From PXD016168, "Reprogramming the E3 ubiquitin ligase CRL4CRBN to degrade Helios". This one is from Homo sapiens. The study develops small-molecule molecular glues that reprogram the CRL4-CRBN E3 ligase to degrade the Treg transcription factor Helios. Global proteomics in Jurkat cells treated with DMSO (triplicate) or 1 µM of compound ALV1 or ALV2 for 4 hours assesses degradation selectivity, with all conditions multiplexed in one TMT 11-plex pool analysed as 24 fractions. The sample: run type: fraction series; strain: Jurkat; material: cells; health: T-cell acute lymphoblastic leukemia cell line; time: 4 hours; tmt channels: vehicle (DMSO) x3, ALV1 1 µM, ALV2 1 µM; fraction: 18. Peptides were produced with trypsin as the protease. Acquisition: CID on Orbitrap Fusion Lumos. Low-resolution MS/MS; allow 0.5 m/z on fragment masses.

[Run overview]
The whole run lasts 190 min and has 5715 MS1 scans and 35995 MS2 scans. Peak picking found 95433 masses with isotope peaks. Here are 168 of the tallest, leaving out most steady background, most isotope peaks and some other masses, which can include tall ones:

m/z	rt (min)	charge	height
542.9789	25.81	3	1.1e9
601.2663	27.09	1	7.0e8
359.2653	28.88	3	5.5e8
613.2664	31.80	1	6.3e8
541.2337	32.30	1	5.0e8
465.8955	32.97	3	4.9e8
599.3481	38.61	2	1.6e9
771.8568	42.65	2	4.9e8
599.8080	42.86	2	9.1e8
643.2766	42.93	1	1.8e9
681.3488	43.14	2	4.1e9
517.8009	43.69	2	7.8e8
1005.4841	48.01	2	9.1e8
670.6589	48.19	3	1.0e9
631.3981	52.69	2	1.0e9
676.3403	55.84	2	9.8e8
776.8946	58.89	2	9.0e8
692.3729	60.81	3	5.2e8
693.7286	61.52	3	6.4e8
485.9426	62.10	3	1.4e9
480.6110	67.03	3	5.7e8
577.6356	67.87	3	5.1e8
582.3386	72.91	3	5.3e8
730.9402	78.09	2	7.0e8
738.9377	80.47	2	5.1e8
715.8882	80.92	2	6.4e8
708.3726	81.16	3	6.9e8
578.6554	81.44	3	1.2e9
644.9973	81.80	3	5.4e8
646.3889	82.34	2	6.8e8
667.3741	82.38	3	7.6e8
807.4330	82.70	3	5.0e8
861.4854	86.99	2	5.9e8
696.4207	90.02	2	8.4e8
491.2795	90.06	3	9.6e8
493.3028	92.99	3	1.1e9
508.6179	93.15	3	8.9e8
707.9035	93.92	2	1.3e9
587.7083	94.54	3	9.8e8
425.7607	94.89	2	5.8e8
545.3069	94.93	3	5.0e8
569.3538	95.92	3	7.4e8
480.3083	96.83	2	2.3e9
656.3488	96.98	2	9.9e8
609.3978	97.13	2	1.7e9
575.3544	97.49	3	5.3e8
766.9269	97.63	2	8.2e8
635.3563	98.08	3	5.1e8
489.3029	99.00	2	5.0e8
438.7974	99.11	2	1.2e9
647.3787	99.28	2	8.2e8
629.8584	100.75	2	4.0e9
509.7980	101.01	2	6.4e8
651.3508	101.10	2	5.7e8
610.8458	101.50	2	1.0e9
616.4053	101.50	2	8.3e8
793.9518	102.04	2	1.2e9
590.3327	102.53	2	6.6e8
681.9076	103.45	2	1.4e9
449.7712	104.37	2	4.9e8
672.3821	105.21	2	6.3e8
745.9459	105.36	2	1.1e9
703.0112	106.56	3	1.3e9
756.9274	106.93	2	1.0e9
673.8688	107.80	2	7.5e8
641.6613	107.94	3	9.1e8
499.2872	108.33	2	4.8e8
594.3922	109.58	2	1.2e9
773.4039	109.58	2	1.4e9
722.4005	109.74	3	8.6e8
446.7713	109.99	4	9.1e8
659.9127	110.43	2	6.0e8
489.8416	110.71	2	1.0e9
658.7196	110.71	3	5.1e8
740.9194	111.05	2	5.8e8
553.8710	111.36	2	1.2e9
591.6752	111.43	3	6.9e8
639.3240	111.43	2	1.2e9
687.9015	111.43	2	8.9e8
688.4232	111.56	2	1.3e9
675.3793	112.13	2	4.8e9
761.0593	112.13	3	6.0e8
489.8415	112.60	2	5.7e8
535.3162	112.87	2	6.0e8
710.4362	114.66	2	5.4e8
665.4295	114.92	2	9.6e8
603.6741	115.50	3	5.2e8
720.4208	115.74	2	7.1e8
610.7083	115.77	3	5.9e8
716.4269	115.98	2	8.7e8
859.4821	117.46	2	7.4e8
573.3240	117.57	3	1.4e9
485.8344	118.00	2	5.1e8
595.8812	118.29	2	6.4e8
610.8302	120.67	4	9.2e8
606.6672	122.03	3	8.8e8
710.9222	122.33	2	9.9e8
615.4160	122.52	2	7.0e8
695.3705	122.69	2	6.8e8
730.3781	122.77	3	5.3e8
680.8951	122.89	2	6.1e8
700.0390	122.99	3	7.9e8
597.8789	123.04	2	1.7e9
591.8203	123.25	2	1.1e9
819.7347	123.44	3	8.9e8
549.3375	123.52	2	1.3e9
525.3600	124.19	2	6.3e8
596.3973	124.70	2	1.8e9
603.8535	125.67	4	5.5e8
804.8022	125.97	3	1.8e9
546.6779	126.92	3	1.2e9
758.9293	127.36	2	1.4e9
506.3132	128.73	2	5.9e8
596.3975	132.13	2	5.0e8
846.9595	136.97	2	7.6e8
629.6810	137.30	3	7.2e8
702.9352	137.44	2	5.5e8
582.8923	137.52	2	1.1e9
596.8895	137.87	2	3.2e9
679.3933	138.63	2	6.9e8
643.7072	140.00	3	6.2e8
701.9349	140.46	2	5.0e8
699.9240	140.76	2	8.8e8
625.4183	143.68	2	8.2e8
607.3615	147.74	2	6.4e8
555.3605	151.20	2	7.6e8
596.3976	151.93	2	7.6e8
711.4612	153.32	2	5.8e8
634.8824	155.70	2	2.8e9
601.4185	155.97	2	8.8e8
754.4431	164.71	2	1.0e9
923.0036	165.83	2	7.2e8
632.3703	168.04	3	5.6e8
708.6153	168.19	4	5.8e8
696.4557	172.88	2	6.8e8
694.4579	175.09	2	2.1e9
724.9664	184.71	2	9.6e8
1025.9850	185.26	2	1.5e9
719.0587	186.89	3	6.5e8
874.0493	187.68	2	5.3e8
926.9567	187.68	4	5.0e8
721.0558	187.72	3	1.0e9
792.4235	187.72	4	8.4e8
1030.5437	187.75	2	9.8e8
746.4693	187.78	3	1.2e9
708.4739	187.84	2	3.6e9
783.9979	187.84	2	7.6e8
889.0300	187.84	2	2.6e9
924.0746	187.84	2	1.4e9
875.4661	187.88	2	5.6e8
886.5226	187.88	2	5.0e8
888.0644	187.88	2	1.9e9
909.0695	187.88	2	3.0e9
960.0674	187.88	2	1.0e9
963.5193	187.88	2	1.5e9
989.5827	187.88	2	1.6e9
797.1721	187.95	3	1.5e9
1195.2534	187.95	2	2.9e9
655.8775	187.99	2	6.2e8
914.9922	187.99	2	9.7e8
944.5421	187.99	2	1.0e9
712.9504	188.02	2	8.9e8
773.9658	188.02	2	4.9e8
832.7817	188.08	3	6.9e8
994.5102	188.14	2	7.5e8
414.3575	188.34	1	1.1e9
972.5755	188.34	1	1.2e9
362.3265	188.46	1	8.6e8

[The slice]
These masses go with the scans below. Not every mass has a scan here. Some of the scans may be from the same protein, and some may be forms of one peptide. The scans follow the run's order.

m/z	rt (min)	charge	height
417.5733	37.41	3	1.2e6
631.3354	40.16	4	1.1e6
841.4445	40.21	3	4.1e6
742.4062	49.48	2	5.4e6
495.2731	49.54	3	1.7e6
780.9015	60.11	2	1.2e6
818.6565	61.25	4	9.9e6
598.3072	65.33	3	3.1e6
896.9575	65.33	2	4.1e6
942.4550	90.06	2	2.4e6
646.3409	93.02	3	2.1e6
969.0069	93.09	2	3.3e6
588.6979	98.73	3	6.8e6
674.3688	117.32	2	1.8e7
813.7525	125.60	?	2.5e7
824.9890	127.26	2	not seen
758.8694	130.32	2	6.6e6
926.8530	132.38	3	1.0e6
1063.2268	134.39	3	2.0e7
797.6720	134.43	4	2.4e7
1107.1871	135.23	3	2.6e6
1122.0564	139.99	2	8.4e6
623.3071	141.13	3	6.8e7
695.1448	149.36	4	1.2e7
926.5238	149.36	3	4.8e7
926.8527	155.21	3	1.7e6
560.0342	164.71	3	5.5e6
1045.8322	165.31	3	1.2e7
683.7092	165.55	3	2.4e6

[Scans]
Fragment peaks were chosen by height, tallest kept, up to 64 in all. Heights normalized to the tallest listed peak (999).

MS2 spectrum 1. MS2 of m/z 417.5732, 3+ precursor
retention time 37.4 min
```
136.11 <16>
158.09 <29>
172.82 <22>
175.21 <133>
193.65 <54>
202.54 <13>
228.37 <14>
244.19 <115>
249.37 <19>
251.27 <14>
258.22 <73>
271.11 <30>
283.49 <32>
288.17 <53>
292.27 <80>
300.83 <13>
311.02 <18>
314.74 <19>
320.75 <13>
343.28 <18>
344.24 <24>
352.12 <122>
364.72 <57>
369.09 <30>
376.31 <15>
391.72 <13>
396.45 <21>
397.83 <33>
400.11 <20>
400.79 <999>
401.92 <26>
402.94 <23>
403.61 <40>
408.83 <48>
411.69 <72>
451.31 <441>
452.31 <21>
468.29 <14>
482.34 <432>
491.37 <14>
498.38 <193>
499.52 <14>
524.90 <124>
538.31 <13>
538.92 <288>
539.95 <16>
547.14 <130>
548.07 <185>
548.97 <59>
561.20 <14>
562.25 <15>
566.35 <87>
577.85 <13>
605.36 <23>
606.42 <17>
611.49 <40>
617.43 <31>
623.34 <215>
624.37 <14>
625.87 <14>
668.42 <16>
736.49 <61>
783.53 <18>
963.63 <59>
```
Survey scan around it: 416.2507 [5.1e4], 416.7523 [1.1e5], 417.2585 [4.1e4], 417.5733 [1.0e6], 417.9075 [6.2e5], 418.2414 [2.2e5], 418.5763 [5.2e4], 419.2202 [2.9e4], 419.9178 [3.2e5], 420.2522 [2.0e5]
Rank 1: [TMT6plex]-REIGDYIR [high, 99%]
Source protein: H/ACA ribonucleoprotein complex subunit DKC1 (DKC1, O60832)
Interpreted peaks: 158.09 y1-NH3 | 175.21 y1 | 193.65 b1++ | 258.22 b2++ | 288.17 y2 | 400.79 b5++ | 451.31 y3 | 452.31 y3 isotope | 482.34 b6++ | 498.38 b2-NH3 | 499.52 b2-NH3 isotope | 538.92 b7++ | 566.35 y4 | 605.36 y5-H2O | 611.49 b3-NH3 | 623.34 y5 | 624.37 y5 isotope | 736.49 y6 | 963.63 b6

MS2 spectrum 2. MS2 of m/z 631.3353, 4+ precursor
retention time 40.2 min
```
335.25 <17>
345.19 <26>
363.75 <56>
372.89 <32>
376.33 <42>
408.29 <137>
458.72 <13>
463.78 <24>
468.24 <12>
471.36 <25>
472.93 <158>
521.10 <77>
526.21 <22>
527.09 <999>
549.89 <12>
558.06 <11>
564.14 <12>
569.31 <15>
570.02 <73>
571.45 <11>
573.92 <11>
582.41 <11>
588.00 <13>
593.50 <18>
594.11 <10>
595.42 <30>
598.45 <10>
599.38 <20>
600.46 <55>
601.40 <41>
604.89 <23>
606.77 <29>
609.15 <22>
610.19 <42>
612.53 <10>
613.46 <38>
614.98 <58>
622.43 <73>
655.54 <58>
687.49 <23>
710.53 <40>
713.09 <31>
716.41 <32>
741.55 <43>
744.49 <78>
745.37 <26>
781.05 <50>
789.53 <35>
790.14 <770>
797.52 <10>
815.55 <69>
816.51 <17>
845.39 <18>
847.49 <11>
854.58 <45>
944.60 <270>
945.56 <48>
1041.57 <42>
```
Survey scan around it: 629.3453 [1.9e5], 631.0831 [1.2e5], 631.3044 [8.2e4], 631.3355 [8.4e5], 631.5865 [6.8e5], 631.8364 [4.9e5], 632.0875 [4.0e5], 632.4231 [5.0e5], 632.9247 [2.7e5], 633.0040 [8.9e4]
Rank 1: [TMT6plex]-AGLESGAEPGDGDSDTTK[TMT6plex]K[TMT6plex] [high, 99%]
Source protein: H/ACA ribonucleoprotein complex subunit DKC1 (DKC1, O60832)
Interpreted peaks: 376.33 y1 | 408.29 b7++ | 471.36 b3 | 472.93 b8++ | 527.09 y11+++ | 600.46 b4 | 655.54 y8++ | 687.49 b5 | 713.09 y9++ | 744.49 b6 | 745.37 b6 isotope | 790.14 y11++ | 815.55 b7 | 816.51 b7 isotope | 854.58 y12++ | 944.60 b8 | 945.56 b8 isotope | 1041.57 b9

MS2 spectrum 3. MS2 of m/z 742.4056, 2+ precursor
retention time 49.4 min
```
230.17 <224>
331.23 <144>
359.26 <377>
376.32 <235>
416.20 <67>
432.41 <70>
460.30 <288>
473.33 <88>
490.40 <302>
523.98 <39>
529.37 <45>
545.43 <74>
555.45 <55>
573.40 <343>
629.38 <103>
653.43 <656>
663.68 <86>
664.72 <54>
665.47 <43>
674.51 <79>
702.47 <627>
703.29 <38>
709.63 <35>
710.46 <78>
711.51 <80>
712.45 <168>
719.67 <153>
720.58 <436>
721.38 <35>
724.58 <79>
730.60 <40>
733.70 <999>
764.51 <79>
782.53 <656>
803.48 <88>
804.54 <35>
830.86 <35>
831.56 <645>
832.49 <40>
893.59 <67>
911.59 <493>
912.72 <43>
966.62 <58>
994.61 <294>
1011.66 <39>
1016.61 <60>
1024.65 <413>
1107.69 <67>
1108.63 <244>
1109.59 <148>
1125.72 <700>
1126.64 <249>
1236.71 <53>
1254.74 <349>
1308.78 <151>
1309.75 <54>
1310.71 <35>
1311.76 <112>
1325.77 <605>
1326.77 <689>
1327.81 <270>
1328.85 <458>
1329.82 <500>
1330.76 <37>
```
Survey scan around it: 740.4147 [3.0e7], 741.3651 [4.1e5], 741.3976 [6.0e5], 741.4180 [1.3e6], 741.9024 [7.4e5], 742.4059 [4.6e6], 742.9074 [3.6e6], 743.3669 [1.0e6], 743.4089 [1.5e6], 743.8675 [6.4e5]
Rank 1: [TMT6plex]-ETLEEYNK[TMT6plex] [high, 99%]
Source protein: Homeobox protein cut-like 1 (CUX1, P39880)
Interpreted peaks: 331.23 a1 | 359.26 b1 | 376.32 y1 | 432.41 a2 | 460.30 b2 | 473.33 y2-NH3 | 490.40 y2 | 545.43 a3 | 555.45 b3-H2O | 573.40 b3 | 653.43 y3 | 674.51 a4 | 702.47 b4 | 703.29 b4 isotope | 733.70 precursor-H2O++ | 764.51 y4-H2O | 782.53 y4 | 803.48 a5 | 831.56 b5 | 832.49 b5 isotope | 893.59 y5-H2O | 911.59 y5 | 912.72 y5 isotope | 966.62 a6 | 994.61 b6 | 1024.65 y6 | 1107.69 y7-H2O | 1108.63 b7 | 1109.59 b7 isotope | 1125.72 y7 | 1126.64 y7 isotope

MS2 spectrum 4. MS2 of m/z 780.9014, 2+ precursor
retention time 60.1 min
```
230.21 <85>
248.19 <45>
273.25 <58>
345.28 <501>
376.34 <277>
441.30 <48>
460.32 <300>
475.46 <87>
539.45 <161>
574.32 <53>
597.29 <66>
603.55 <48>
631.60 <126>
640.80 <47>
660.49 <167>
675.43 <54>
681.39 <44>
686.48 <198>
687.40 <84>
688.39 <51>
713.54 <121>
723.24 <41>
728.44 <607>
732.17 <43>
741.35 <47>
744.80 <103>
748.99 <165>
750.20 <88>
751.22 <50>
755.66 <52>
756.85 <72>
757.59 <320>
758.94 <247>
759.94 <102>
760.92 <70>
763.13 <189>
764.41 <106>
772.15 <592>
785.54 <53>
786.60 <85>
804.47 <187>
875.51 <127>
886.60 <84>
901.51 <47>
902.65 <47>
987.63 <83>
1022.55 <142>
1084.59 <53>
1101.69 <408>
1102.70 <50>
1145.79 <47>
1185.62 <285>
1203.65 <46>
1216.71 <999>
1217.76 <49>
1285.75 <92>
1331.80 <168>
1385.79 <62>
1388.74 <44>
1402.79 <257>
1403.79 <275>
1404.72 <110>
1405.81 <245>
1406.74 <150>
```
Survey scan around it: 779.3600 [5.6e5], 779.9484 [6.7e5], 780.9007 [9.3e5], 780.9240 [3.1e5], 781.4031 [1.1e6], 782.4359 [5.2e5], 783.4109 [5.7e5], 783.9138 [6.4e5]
Rank 1: [TMT6plex]-N[Deamidated]DNTEAFYK[TMT6plex] [high, 98%]
Source protein: DnaJ homolog subfamily C member 3 (DNAJC3, Q13217)
Interpreted peaks: 345.28 b1 | 376.34 y1 | 460.32 b2 | 539.45 y2 | 574.32 b3 | 675.43 b4 | 686.48 y3 | 687.40 y3 isotope | 757.59 y4 | 772.15 precursor-H2O++ | 804.47 b5 | 875.51 b6 | 886.60 y5 | 987.63 y6 | 1022.55 b7 | 1084.59 y7-NH3 | 1101.69 y7 | 1102.70 y7 isotope | 1185.62 b8 | 1216.71 y8 | 1217.76 y8 isotope

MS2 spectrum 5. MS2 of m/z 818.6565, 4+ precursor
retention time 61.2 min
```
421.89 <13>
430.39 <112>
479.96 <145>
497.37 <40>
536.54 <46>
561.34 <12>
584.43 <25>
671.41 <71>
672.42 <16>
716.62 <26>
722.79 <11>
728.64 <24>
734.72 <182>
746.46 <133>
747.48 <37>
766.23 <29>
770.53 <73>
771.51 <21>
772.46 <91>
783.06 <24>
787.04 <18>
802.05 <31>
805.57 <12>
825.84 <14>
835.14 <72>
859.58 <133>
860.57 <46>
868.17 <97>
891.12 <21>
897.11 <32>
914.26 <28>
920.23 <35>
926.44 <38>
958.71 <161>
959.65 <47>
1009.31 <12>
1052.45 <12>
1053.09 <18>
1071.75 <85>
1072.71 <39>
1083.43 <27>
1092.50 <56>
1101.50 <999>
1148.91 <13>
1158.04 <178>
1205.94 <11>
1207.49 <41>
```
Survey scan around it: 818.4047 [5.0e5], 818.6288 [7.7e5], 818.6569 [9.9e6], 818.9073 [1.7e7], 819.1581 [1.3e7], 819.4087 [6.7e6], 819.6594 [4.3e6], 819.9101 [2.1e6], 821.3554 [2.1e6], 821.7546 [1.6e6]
Rank 1: [TMT6plex]-ESDGQLVLPSTPAHTHSDEDGVVSSPPQR [high, 99%]
Source protein: Guanine nucleotide exchange protein SMCR8 (SMCR8, Q8TEV9)
Interpreted peaks: 430.39 b6++ | 479.96 b7++ | 497.37 y4 | 561.34 b3 | 584.43 y5 | 671.41 y6 | 672.42 y6 isotope | 734.72 y21+++ | 746.46 b5 | 747.48 b5 isotope | 770.53 y7 | 771.51 y7 isotope | 772.46 y22+++ | 859.58 b6 | 860.57 b6 isotope | 868.17 b23+++ | 958.71 y18++ or b7 | 1071.75 b8 | 1072.71 b8 isotope | 1101.50 y21++ | 1158.04 y22++ | 1207.49 y23++

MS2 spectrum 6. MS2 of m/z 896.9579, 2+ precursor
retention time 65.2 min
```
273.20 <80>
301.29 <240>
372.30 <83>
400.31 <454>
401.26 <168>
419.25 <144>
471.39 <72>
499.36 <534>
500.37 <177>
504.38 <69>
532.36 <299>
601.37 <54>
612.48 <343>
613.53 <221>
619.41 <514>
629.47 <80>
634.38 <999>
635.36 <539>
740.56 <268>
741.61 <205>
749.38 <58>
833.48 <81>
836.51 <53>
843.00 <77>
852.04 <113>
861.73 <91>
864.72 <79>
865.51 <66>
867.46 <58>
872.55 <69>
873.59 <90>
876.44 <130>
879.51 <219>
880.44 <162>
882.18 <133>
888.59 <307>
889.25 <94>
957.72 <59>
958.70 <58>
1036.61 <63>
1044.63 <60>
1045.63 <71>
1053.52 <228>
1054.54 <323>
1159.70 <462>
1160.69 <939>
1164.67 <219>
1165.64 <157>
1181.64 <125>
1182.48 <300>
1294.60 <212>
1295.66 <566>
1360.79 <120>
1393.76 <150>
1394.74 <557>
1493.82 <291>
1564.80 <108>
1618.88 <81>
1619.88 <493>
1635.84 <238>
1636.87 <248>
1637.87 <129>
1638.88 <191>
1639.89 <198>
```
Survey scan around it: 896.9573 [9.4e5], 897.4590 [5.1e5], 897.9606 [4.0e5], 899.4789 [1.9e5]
Rank 1: [TMT6plex]-AVVLQC[Carbamidomethyl]GSDSLSGDR [high, 99%]
Source protein: Histone deacetylase 1 (HDAC1, Q13547)
Interpreted peaks: 301.29 b1 | 372.30 a2 | 400.31 b2 | 401.26 b2 isotope | 471.39 a3 | 499.36 b3 | 500.37 b3 isotope | 612.48 b4 | 634.38 y6 | 635.36 y6 isotope | 740.56 b5 | 749.38 y7 | 836.51 y8 | 872.55 a6 | 876.44 y9-NH3 | 957.72 b7 | 1036.61 y10-NH3 | 1044.63 b8 | 1053.52 y10 | 1159.70 b9 | 1181.64 y11 | 1294.60 y12 | 1393.76 y13 | 1618.88 b14

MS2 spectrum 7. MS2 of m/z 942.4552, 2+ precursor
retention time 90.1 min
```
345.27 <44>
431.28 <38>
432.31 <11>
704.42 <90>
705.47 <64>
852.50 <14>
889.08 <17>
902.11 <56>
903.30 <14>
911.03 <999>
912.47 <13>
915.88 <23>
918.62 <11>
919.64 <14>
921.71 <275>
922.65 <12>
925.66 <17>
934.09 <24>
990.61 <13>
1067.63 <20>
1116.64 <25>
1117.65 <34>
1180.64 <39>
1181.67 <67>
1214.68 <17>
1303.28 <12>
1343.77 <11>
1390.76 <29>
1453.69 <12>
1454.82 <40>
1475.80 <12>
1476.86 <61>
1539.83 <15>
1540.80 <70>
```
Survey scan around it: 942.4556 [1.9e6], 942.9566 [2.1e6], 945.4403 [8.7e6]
Rank 1: [TMT6plex]-DPFDTLATM[Oxidation]TDQQR [fairly high, 90%]
Source protein: Zinc finger RNA-binding protein (ZFR, Q96KR1)
Interpreted peaks: 345.27 b1 | 431.28 y3 | 432.31 y3 isotope | 704.42 b4 | 1180.64 y10 | 1453.69 b11

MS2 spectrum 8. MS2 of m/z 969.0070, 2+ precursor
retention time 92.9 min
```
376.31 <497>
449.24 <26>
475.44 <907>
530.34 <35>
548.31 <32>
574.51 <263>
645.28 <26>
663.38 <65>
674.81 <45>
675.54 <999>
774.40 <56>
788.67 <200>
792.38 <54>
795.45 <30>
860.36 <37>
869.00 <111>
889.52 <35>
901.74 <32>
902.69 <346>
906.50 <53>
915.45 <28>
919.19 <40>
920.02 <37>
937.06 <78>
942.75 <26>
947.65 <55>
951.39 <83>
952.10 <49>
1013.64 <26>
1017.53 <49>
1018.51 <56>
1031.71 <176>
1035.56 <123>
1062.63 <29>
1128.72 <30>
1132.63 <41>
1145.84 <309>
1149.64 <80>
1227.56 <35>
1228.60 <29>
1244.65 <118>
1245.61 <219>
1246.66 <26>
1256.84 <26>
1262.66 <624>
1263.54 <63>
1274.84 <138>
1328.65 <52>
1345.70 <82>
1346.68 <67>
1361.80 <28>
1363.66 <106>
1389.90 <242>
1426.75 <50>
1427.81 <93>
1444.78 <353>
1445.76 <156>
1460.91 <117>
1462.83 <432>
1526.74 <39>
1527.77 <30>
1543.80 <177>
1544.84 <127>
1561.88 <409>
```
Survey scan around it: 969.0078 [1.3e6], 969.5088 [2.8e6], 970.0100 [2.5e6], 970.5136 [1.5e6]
Rank 1: VTFEADENENITVVK[TMT6plex] [high, 99%]
Source protein: MICOS complex subunit MIC19 (CHCHD3, Q9NX63)
Interpreted peaks: 376.31 y1 | 475.44 y2 | 530.34 b5-H2O | 548.31 b5 | 574.51 y3 | 645.28 b6-H2O | 663.38 b6 | 675.54 y4 | 774.40 b7-H2O | 788.67 y5 | 792.38 b7 | 795.45 y12++ | 869.00 y13++ | 889.52 b8-NH3 | 902.69 y6 | 906.50 b8 | 1013.64 y7-H2O | 1017.53 b9-H2O | 1018.51 b9-NH3 | 1031.71 y7 | 1035.56 b9 | 1128.72 y8-NH3 | 1132.63 b10-NH3 | 1145.84 y8 | 1149.64 b10 | 1244.65 b11-H2O | 1245.61 b11-NH3 | 1246.66 b11-NH3 isotope | 1256.84 y9-H2O | 1262.66 b11 | 1263.54 b11 isotope | 1274.84 y9 | 1345.70 b12-H2O | 1363.66 b12 | 1389.90 y10 | 1444.78 b13-H2O | 1460.91 y11 | 1462.83 b13 | 1543.80 b14-H2O | 1561.88 b14

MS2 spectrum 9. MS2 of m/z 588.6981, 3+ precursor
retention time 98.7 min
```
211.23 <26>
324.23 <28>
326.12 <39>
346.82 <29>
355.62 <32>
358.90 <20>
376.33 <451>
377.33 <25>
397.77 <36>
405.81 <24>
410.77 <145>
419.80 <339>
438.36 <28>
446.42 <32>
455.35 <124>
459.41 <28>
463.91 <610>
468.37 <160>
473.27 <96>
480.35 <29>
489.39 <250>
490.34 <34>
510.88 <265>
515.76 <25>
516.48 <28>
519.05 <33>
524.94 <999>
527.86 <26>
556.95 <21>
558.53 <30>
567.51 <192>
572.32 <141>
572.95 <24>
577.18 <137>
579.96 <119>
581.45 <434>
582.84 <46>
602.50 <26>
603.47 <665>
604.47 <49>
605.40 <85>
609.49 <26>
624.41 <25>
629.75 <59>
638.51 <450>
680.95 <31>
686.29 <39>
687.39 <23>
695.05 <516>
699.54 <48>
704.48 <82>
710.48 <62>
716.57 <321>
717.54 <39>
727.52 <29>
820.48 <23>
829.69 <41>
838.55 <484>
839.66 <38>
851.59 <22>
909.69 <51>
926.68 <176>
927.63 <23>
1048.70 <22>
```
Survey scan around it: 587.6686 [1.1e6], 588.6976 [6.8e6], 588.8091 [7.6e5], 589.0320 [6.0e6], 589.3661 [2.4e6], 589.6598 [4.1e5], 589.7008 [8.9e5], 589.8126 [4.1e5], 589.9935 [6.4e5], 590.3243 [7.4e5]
Rank 1: [TMT6plex]-IHETQPLLNLK[TMT6plex] [high, 99%]
Source protein: Polycomb group RING finger protein 1 (PCGF1, Q9BSM1)
Interpreted peaks: 376.33 y1 | 377.33 y1 isotope | 410.77 b5-H2O++ | 419.80 b5++ | 463.91 y6++ | 468.37 b6++ | 480.35 b2 | 489.39 y2 | 490.34 y2 isotope | 524.94 b7++ | 527.86 y7++ | 572.32 b8-H2O++ | 581.45 a3 or b8++ | 603.47 y3 | 604.47 y3 isotope | 609.49 b3 | 638.51 b9++ | 695.05 b10++ | 699.54 y4-NH3 | 710.48 b4 | 716.57 y4 | 717.54 y4 isotope | 820.48 b5-H2O | 829.69 y5 | 838.55 b5 | 839.66 b5 isotope | 909.69 y6-NH3 | 926.68 y6 | 927.63 y6 isotope | 1048.70 b7

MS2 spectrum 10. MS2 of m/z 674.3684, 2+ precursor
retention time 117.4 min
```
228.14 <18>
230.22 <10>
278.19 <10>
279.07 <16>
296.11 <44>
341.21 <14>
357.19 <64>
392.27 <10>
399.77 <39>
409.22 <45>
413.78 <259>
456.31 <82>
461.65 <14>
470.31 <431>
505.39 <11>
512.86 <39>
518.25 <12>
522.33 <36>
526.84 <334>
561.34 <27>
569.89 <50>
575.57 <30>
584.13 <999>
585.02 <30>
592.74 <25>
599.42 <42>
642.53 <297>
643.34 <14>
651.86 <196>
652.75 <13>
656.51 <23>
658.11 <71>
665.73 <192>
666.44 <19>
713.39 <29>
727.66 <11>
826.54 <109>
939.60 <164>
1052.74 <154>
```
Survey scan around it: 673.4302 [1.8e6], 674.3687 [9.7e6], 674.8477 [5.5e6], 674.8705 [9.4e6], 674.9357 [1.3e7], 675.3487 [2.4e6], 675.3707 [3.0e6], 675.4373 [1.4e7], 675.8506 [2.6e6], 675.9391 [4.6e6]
Rank 1: [TMT6plex]-MTHNLLLNY [high, 99%]
Source protein: Histone deacetylase 1 (HDAC1, Q13547) (or a close relative)
Interpreted peaks: 278.19 y2-H2O | 296.11 y2 | 357.19 b4++ | 409.22 y3 | 413.78 b5++ | 470.31 b6++ | 522.33 y4 | 526.84 b7++ | 584.13 b8++ | 599.42 b3 | 665.73 precursor-H2O++ | 713.39 b4 | 826.54 b5 | 939.60 b6 | 1052.74 b7

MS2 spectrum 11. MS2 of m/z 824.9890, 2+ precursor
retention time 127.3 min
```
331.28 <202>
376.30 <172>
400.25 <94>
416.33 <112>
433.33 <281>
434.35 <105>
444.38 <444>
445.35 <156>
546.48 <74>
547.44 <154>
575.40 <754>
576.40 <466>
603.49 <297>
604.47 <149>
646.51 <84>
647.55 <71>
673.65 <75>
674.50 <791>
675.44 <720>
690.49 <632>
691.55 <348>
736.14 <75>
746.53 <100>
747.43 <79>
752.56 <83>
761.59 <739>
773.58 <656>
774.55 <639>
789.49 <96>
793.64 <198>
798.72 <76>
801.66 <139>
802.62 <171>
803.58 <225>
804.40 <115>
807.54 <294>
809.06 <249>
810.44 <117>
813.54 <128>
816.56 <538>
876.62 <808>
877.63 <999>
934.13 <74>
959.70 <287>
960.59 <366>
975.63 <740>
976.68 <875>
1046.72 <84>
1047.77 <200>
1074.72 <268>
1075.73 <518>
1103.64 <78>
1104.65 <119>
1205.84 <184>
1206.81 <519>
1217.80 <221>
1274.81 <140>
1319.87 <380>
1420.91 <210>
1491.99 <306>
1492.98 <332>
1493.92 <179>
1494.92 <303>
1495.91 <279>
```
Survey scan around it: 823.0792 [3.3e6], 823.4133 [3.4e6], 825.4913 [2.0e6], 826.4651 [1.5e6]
Rank 1: [TMT6plex]-TLMVVGESGLGK[TMT6plex] [high, 99%]
Source protein: Septin-7 (SEPTIN7, Q16181) (or a close relative)
Interpreted peaks: 331.28 b1 | 376.30 y1 | 416.33 a2 or y2-NH3 | 433.33 y2 | 434.35 y2 isotope | 444.38 b2 | 445.35 b2 isotope | 546.48 y3 | 547.44 a3 | 575.40 b3 | 603.49 y4 | 604.47 y4 isotope | 646.51 a4 | 673.65 y5-NH3 | 674.50 b4 | 690.49 y5 | 691.55 y5 isotope | 773.58 b5 | 802.62 a6 or y6-NH3 | 876.62 y7 | 959.70 b7 | 975.63 y8 | 1046.72 b8 | 1074.72 y9 | 1103.64 b9 | 1205.84 y10

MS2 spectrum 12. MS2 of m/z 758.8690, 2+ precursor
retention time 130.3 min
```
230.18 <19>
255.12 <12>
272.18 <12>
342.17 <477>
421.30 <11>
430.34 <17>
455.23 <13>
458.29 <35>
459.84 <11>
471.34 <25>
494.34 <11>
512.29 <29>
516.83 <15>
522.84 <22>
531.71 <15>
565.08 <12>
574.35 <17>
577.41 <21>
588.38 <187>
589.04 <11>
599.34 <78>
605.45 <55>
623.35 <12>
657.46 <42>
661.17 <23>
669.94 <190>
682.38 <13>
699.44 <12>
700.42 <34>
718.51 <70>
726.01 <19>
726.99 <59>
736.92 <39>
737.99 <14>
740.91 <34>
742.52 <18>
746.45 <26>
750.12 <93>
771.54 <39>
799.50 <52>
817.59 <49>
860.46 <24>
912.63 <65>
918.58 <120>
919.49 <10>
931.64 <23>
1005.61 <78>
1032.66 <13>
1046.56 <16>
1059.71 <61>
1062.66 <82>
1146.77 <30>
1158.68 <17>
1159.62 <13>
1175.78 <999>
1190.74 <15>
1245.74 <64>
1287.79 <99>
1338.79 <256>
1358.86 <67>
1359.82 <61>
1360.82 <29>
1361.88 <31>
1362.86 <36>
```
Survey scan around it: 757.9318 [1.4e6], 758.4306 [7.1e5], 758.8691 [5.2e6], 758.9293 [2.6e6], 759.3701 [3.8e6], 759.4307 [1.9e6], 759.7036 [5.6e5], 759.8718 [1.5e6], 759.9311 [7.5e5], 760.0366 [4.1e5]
Rank 1: [TMT6plex]-QLGENFSGIYC[Carbamidomethyl] [high, 99%]
Source protein: Acylamino-acid-releasing enzyme (APEH, P13798)
Interpreted peaks: 342.17 y2 | 455.23 y3 | 471.34 b2 | 512.29 y4 | 599.34 y5 | 657.46 b4 | 746.45 y6 | 750.12 precursor-H2O++ | 771.54 b5 | 860.46 y7 | 918.58 b6 | 919.49 b6 isotope | 1005.61 b7 | 1062.66 b8 | 1175.78 b9 | 1338.79 b10

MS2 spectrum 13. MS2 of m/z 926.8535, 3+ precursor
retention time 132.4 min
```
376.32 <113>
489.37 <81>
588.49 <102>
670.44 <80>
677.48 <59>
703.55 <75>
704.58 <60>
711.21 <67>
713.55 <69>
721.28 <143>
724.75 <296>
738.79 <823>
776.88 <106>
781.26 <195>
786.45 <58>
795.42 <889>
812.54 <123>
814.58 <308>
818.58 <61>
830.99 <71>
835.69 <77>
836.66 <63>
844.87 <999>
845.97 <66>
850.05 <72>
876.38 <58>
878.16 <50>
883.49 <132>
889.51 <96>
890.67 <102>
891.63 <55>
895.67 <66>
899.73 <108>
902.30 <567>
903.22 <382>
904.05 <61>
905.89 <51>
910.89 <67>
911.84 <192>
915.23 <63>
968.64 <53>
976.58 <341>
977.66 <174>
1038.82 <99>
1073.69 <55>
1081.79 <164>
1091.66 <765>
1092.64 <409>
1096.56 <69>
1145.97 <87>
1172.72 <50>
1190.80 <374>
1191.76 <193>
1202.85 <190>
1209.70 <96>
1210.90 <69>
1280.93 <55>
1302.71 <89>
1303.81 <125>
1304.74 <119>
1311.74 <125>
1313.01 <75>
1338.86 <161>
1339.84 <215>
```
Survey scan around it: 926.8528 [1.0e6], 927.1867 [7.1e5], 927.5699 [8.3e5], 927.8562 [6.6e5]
Rank 1: [TMT6plex]-QQVQVVGLQEHLVN[Deamidated]SADDVIK[TMT6plex] [fairly high, 95%]
Source protein: Kinesin-like protein KIF2C (KIF2C, Q99661)
Interpreted peaks: 376.32 y1 | 489.37 y2 | 588.49 y3 | 703.55 y4 | 713.55 b4 | 721.28 y11++ | 738.79 b11++ | 795.42 b12++ | 812.54 b5 | 818.58 y5 | 835.69 b13-H2O++ | 844.87 b13++ | 889.51 y6 | 902.30 b14++ | 968.64 b7 | 976.58 y7 | 977.66 y7 isotope | 1038.82 b17++ | 1073.69 y8-H2O | 1081.79 b8 | 1091.66 y8 | 1092.64 y8 isotope | 1145.97 b19++ | 1172.72 y9-H2O | 1190.80 y9 | 1209.70 b9 | 1303.81 y10 | 1304.74 y10 isotope | 1338.86 b10

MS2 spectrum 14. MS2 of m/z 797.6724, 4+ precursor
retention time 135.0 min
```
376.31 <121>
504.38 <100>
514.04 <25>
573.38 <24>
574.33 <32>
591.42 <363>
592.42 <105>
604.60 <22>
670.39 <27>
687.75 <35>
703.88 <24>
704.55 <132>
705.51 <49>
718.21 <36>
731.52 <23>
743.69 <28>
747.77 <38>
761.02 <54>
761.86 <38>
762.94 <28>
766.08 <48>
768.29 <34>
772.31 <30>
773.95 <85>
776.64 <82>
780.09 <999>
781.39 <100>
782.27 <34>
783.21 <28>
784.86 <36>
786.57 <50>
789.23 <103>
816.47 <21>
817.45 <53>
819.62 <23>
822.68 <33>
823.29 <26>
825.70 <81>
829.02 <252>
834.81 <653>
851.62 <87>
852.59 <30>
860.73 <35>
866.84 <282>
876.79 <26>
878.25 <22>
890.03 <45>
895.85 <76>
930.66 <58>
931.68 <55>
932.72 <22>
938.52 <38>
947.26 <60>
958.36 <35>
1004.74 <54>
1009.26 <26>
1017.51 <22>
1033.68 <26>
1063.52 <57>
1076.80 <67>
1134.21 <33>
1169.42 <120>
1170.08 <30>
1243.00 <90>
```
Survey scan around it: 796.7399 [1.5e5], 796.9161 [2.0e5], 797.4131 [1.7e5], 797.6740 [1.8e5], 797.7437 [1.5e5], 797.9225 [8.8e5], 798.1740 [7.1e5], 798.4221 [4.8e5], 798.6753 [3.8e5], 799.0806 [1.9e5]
Rank 1: [TMT6plex]-TSENLALTGVDHSLPQDGSNAFISQK[TMT6plex] [high, 99%]
Source protein: Cyclin-T1 (CCNT1, O60563)
Interpreted peaks: 376.31 y1 | 504.38 y2 | 573.38 y3-H2O | 591.42 y3 | 592.42 y3 isotope | 704.55 y4 | 705.51 y4 isotope | 825.70 b14-H2O++ | 834.81 b14++ | 851.62 y5 | 852.59 y5 isotope | 1004.74 b17++ | 1169.42 b21++ | 1243.00 b22++

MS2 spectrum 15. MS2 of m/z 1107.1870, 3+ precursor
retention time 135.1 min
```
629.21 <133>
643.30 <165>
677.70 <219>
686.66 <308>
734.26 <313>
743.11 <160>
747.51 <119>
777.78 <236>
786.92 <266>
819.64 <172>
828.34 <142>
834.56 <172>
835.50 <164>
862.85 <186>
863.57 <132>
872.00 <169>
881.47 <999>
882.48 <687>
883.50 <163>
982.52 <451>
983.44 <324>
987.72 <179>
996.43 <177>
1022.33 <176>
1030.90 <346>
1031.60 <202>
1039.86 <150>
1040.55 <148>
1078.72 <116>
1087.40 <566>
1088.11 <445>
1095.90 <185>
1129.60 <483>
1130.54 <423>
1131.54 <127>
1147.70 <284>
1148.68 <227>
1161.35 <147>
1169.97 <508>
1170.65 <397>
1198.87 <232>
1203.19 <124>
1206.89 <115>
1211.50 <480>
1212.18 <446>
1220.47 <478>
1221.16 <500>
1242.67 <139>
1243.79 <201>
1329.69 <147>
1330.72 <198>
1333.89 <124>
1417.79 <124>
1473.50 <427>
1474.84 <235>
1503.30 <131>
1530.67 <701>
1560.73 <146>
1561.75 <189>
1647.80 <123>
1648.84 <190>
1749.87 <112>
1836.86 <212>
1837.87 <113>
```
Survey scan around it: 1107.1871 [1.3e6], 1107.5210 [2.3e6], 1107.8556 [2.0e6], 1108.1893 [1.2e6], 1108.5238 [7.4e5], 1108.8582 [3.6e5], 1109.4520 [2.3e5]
Rank 1: [TMT6plex]-SPVSFSPTDHSLSTSSGSSIFTPEYDDSR [high, 99%]
Source protein: Mitogen-activated protein kinase kinase kinase 2 (MAP3K2, Q9Y2U5)
Interpreted peaks: 686.66 b11++ | 743.11 b12++ | 747.51 b5 | 834.56 b6 | 881.47 y7 | 882.48 y7 isotope | 982.52 y8 | 983.44 y8 isotope | 1039.86 b19++ | 1087.40 y20++ | 1129.60 y9 | 1130.54 y9 isotope | 1147.70 b9 | 1148.68 b9 isotope | 1169.97 b21++ | 1220.47 b22++ | 1242.67 y10 | 1243.79 y23++ | 1329.69 y11 | 1560.73 y14 | 1647.80 y15

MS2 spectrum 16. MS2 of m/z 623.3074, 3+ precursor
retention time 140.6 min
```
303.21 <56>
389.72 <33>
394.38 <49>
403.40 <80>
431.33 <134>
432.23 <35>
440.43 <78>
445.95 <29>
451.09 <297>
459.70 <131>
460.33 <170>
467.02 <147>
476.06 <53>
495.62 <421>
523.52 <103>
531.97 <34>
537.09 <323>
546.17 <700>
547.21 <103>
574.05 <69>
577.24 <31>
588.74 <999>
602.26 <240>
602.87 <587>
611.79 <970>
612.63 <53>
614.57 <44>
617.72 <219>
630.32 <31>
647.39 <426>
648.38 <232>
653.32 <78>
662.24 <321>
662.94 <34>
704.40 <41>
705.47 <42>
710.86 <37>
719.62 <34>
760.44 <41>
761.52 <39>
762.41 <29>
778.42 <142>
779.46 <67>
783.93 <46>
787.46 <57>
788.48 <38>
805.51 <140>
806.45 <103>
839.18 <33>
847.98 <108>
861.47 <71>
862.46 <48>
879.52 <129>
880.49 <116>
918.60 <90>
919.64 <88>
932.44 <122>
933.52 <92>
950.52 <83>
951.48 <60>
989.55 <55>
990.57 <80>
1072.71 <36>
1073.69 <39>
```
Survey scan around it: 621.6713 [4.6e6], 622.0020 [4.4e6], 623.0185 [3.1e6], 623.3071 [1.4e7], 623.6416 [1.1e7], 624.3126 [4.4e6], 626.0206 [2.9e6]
Rank 1: [TMT6plex]-DPFDTLATMTDQQR [high, 99%]
Source protein: Zinc finger RNA-binding protein (ZFR, Q96KR1)
Interpreted peaks: 303.21 y2 | 389.72 y6++ | 403.40 b5++ | 431.33 y3 | 432.23 y3 isotope | 440.43 y7++ | 467.02 y8-H2O++ | 495.62 b7++ | 523.52 y9-H2O++ | 537.09 b8-H2O++ | 546.17 b8++ or y4 | 611.79 b9++ | 617.72 precursor-H2O+++ | 630.32 y5-NH3 | 647.39 y5 | 648.38 y5 isotope | 662.24 b10++ | 704.40 b4 | 719.62 b11++ | 760.44 y6-H2O | 778.42 y6 | 779.46 y6 isotope | 787.46 b5-H2O | 805.51 b5 | 861.47 y7-H2O | 879.52 y7 | 918.60 b6 | 950.52 y8 | 951.48 y8 isotope | 989.55 b7

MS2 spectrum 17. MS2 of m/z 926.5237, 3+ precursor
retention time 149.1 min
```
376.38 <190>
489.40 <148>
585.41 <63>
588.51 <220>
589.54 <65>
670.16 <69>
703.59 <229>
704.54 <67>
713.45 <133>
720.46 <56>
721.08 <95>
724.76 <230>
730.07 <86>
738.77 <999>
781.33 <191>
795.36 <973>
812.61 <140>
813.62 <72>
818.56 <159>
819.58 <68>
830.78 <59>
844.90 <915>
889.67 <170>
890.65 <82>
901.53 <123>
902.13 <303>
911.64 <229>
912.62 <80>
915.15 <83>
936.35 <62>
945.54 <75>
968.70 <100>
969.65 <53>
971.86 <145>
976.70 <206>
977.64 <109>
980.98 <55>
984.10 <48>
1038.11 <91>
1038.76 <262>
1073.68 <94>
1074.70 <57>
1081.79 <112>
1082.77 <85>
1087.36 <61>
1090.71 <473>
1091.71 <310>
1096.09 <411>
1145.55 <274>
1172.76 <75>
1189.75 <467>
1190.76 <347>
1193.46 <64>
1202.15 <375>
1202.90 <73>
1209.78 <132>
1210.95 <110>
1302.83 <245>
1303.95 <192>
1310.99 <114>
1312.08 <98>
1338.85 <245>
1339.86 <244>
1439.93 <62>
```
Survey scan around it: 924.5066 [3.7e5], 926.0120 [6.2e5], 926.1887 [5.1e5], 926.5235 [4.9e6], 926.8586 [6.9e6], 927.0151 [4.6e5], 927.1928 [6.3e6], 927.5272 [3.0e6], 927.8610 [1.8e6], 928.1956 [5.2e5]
Compared with scan 13, the neutral mass is about 0.99 Da lighter. Recurring here: that scan's b19++, y1, y2, y3, y4, y5, y6 and y7.
Rank 1: [TMT6plex]-QQVQVVGLQEHLVNSADDVIK[TMT6plex] [high, 99%]
Source protein: Kinesin-like protein KIF2C (KIF2C, Q99661)
Interpreted peaks: 376.38 y1 | 489.40 y2 | 585.41 b3 | 588.51 y3 | 589.54 y3 isotope | 670.16 b10++ | 703.59 y4 | 704.54 y4 isotope | 713.45 b4 | 720.46 y11++ | 738.77 b11++ | 795.36 b12++ | 812.61 b5 | 813.62 b5 isotope | 818.56 y5 | 819.58 y5 isotope | 844.90 b13++ | 889.67 y6 | 890.65 y6 isotope | 901.53 b14++ | 911.64 b6 | 912.62 b6 isotope | 936.35 b15-H2O++ | 968.70 b7 | 969.65 b7 isotope | 971.86 b16-H2O++ | 976.70 y7 | 977.64 y7 isotope | 980.98 b16++ | 1038.11 b17++ | 1073.68 y8-NH3 | 1074.70 y8-NH3 isotope | 1081.79 b8 | 1082.77 b8 isotope | 1090.71 y8 | 1091.71 y8 isotope | 1145.55 b19++ | 1172.76 y9-NH3 | 1189.75 y9 | 1190.76 y9 isotope | 1202.15 b20++ | 1209.78 b9 | 1302.83 y10 | 1303.95 y10 isotope | 1338.85 b10 | 1339.86 b10 isotope | 1439.93 y11

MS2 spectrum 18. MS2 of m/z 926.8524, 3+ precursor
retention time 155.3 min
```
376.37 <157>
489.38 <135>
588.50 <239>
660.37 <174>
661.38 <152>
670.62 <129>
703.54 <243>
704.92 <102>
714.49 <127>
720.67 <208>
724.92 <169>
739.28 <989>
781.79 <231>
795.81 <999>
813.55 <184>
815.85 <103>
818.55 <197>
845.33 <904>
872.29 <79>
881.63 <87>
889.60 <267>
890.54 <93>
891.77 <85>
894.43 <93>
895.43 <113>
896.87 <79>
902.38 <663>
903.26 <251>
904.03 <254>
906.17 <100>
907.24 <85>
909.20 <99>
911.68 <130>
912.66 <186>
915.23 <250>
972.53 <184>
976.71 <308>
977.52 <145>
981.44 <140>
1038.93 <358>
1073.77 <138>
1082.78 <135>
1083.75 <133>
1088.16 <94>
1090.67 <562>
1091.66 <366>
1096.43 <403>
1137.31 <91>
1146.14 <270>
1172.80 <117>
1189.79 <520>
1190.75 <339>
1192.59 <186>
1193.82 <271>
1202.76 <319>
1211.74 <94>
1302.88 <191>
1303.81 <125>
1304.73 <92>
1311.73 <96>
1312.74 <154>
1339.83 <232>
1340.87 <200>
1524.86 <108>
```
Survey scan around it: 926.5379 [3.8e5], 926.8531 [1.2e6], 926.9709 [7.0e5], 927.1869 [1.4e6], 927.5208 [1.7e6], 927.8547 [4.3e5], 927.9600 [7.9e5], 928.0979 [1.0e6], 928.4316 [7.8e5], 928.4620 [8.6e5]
Rank 1: [TMT6plex]-QQVQ[Deamidated]VVGLQEHLVNSADDVIK[TMT6plex] [low, 50%]; [TMT6plex]-QQ[Deamidated]VQVVGLQEHLVNSADDVIK[TMT6plex] [very low, 35%]; [TMT6plex]-Q[Deamidated]QVQVVGLQEHLVNSADDVIK[TMT6plex] [very low, 15%]
Too few site-determining ions to place the modification firmly.
Source protein: Kinesin-like protein KIF2C (KIF2C, Q99661)
Interpreted peaks, assuming the first: 376.37 y1 | 489.38 y2 | 588.50 y3 | 670.62 b10++ | 703.54 y4 | 714.49 b4 | 720.67 y11++ | 739.28 b11++ | 795.81 b12++ | 813.55 b5 | 818.55 y5 | 845.33 b13++ | 889.60 y6 | 890.54 y6 isotope | 902.38 b14++ | 912.66 b6 | 976.71 y7 | 977.52 y7 isotope | 981.44 b16++ | 1038.93 b17++ | 1082.78 b8 | 1090.67 y8 | 1091.66 y8 isotope | 1096.43 b18++ | 1189.79 y9 | 1190.75 y9 isotope | 1302.88 y10 | 1303.81 y10 isotope | 1339.83 b10 | 1340.87 b10 isotope

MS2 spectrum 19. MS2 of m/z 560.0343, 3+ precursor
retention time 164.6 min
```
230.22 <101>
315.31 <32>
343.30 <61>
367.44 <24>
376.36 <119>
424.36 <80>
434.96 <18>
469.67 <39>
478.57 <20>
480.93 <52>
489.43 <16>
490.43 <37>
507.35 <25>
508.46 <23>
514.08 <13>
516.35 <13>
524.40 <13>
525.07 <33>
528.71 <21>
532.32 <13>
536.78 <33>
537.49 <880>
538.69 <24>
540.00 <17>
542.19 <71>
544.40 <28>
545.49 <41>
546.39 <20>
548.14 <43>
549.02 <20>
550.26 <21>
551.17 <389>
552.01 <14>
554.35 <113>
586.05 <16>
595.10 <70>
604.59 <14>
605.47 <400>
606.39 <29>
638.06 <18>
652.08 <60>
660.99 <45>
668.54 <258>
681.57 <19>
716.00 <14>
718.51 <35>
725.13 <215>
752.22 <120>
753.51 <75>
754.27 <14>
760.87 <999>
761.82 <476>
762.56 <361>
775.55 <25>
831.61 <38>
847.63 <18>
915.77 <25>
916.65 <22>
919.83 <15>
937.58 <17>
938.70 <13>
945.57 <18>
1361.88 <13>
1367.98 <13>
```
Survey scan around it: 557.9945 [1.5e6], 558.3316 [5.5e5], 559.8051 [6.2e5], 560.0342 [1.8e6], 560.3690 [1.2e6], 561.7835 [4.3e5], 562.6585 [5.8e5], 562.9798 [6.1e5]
Rank 1: [TMT6plex]-LFDLLNK[TMT6plex]K[TMT6plex] [high, 99%]
Source protein: Kinesin-like protein KIF2C (KIF2C, Q99661)
Interpreted peaks: 315.31 a1 | 343.30 b1 | 367.44 y2++ | 376.36 y1 | 424.36 y3++ | 480.93 y4++ | 490.43 b2 | 537.49 y5++ | 554.35 precursor-H2O+++ | 595.10 y6++ | 605.47 b3 | 606.39 b3 isotope | 652.08 b7++ | 668.54 y7++ | 718.51 b4 | 831.61 b5 | 847.63 y3

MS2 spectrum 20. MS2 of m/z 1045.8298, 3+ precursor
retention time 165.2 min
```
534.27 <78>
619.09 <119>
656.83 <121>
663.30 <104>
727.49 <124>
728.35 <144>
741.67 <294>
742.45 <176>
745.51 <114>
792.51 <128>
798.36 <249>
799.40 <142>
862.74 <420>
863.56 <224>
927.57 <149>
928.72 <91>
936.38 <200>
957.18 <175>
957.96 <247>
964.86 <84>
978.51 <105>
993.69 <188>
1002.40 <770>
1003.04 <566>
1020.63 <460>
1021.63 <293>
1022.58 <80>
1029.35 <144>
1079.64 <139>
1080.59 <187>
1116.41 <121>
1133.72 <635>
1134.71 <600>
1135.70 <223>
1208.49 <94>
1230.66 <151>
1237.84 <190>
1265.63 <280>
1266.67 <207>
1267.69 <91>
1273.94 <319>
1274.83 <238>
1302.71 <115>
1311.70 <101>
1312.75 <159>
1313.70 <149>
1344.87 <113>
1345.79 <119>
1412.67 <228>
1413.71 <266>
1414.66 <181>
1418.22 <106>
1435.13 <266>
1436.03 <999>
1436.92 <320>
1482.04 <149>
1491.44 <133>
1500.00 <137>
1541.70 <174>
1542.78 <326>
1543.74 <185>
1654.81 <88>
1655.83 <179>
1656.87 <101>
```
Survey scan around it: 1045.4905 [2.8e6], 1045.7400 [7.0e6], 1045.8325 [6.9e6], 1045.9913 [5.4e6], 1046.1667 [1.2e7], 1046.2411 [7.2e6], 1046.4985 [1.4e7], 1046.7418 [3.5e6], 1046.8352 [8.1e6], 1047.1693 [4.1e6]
Rank 1: [TMT6plex]-GSVGAGSFQLPGGHLEFGETWEEC[Carbamidomethyl]AQR [high, 99%]
Source protein: Nucleotide triphosphate diphosphatase NUDT15 (NUDT15, Q9NV35)
Interpreted peaks: 534.27 y4 | 663.30 y5 | 727.49 b7-H2O | 741.67 b14++ | 745.51 b7 | 792.51 y6 | 798.36 b15++ | 862.74 b16++ | 936.38 b17++ | 964.86 b18++ | 978.51 y7 | 1002.40 y17++ | 1020.63 b9 | 1021.63 b9 isotope | 1029.35 b19++ | 1079.64 y8 or b20++ | 1133.72 b10 | 1208.49 y9 | 1230.66 b11 | 1265.63 y10 | 1266.67 y10 isotope | 1344.87 b13 | 1345.79 b13 isotope | 1412.67 y11 | 1541.70 y12 | 1654.81 y13

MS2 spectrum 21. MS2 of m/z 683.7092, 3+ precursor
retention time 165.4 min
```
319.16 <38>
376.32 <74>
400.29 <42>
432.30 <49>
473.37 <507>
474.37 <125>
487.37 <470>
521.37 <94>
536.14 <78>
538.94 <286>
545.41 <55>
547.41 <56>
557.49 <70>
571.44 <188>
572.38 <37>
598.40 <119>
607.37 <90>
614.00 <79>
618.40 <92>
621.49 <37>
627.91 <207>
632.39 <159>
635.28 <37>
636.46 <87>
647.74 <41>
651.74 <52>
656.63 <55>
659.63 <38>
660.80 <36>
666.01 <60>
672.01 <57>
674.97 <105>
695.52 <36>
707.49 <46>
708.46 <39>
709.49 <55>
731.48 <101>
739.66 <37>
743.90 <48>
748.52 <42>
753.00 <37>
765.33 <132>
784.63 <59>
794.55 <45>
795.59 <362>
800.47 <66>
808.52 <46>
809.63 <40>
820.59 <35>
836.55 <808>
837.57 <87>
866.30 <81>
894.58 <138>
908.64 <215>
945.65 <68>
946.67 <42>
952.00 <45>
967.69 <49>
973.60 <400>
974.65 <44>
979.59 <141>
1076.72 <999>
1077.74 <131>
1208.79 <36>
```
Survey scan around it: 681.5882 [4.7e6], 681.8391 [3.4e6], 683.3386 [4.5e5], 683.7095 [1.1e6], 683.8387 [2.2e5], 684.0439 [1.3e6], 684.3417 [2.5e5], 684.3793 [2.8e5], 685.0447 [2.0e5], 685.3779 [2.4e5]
Rank 1: [TMT6plex]-QYPFAHPAIYSLLSGR [high, 99%]
Source protein: Guanine nucleotide exchange protein SMCR8 (SMCR8, Q8TEV9)
Interpreted peaks: 319.16 y3 | 432.30 y4 | 487.37 b6++ | 521.37 b2 | 538.94 y10++ | 545.41 y5 | 571.44 b8++ | 598.40 y11-H2O++ | 607.37 y11++ | 618.40 b3 | 627.91 b9++ | 632.39 y6 | 709.49 b10++ | 748.52 b4-NH3 | 753.00 b11++ | 795.59 y7 | 808.52 a5 | 836.55 b5 | 837.57 b5 isotope | 866.30 b13++ | 908.64 y8 | 973.60 b6 | 974.65 b6 isotope | 979.59 y9 | 1076.72 y10 | 1077.74 y10 isotope

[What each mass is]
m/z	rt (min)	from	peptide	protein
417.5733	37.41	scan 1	[TMT6plex]-REIGDYIR	DKC1
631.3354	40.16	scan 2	[TMT6plex]-AGLESGAEPGDGDSDTTK[TMT6plex]K[TMT6plex]	DKC1
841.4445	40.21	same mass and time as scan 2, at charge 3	[TMT6plex]-AGLESGAEPGDGDSDTTK[TMT6plex]K[TMT6plex]	DKC1
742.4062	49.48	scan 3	[TMT6plex]-ETLEEYNK[TMT6plex]	CUX1
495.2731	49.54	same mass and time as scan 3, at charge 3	[TMT6plex]-ETLEEYNK[TMT6plex]	CUX1
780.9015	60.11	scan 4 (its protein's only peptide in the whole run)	[TMT6plex]-N[Deamidated]DNTEAFYK[TMT6plex]	DNAJC3 (rests on one peptide)
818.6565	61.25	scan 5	[TMT6plex]-ESDGQLVLPSTPAHTHSDEDGVVSSPPQR	SMCR8
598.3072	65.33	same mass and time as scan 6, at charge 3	[TMT6plex]-AVVLQC[Carbamidomethyl]GSDSLSGDR	HDAC1
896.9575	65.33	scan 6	[TMT6plex]-AVVLQC[Carbamidomethyl]GSDSLSGDR	HDAC1
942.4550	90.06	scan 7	[TMT6plex]-DPFDTLATM[Oxidation]TDQQR	ZFR
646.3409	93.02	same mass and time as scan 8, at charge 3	VTFEADENENITVVK[TMT6plex]	CHCHD3
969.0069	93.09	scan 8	VTFEADENENITVVK[TMT6plex]	CHCHD3
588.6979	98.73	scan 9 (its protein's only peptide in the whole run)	[TMT6plex]-IHETQPLLNLK[TMT6plex]	PCGF1 (rests on one peptide)
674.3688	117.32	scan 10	[TMT6plex]-MTHNLLLNY	HDAC1 (or a close relative)
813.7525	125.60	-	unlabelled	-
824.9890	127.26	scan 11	[TMT6plex]-TLMVVGESGLGK[TMT6plex]	SEPTIN7 (or a close relative)
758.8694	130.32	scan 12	[TMT6plex]-QLGENFSGIYC[Carbamidomethyl]	APEH
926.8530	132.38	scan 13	[TMT6plex]-QQVQVVGLQEHLVN[Deamidated]SADDVIK[TMT6plex]	KIF2C
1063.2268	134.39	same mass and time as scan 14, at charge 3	[TMT6plex]-TSENLALTGVDHSLPQDGSNAFISQK[TMT6plex]	CCNT1
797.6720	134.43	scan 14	[TMT6plex]-TSENLALTGVDHSLPQDGSNAFISQK[TMT6plex]	CCNT1
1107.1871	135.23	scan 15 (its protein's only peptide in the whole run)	[TMT6plex]-SPVSFSPTDHSLSTSSGSSIFTPEYDDSR	MAP3K2 (rests on one peptide)
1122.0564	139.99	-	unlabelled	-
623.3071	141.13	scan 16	[TMT6plex]-DPFDTLATMTDQQR	ZFR
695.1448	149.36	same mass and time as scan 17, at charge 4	[TMT6plex]-QQVQVVGLQEHLVNSADDVIK[TMT6plex]	KIF2C
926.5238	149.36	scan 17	[TMT6plex]-QQVQVVGLQEHLVNSADDVIK[TMT6plex]	KIF2C
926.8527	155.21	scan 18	[TMT6plex]-QQVQ[Deamidated]VVGLQEHLVNSADDVIK[TMT6plex] (site uncertain)	KIF2C
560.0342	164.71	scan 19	[TMT6plex]-LFDLLNK[TMT6plex]K[TMT6plex]	KIF2C
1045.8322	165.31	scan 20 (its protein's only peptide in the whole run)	[TMT6plex]-GSVGAGSFQLPGGHLEFGETWEEC[Carbamidomethyl]AQR	NUDT15 (rests on one peptide)
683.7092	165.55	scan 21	[TMT6plex]-QYPFAHPAIYSLLSGR	SMCR8

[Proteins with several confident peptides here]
- Scans 1 and 2: 2 peptides of H/ACA ribonucleoprotein complex subunit DKC1 (DKC1, O60832). These scans cover residues 81-88 and 481-499 of its 514 residues.
- Scans 5 and 21: 2 peptides of Guanine nucleotide exchange protein SMCR8 (SMCR8, Q8TEV9). These scans cover residues 590-618 and 716-731 of its 937 residues.
- Scans 6 and 10: 2 peptides of Histone deacetylase 1 (HDAC1, Q13547). These scans cover residues 37-45 and 256-270 of its 482 residues. 1 of the peptides could also come from a close relative.
- Scans 13, 17, 18 and 19: 2 peptides of Kinesin-like protein KIF2C (KIF2C, Q99661). These scans cover residues 409-416 and 427-447 of its 725 residues.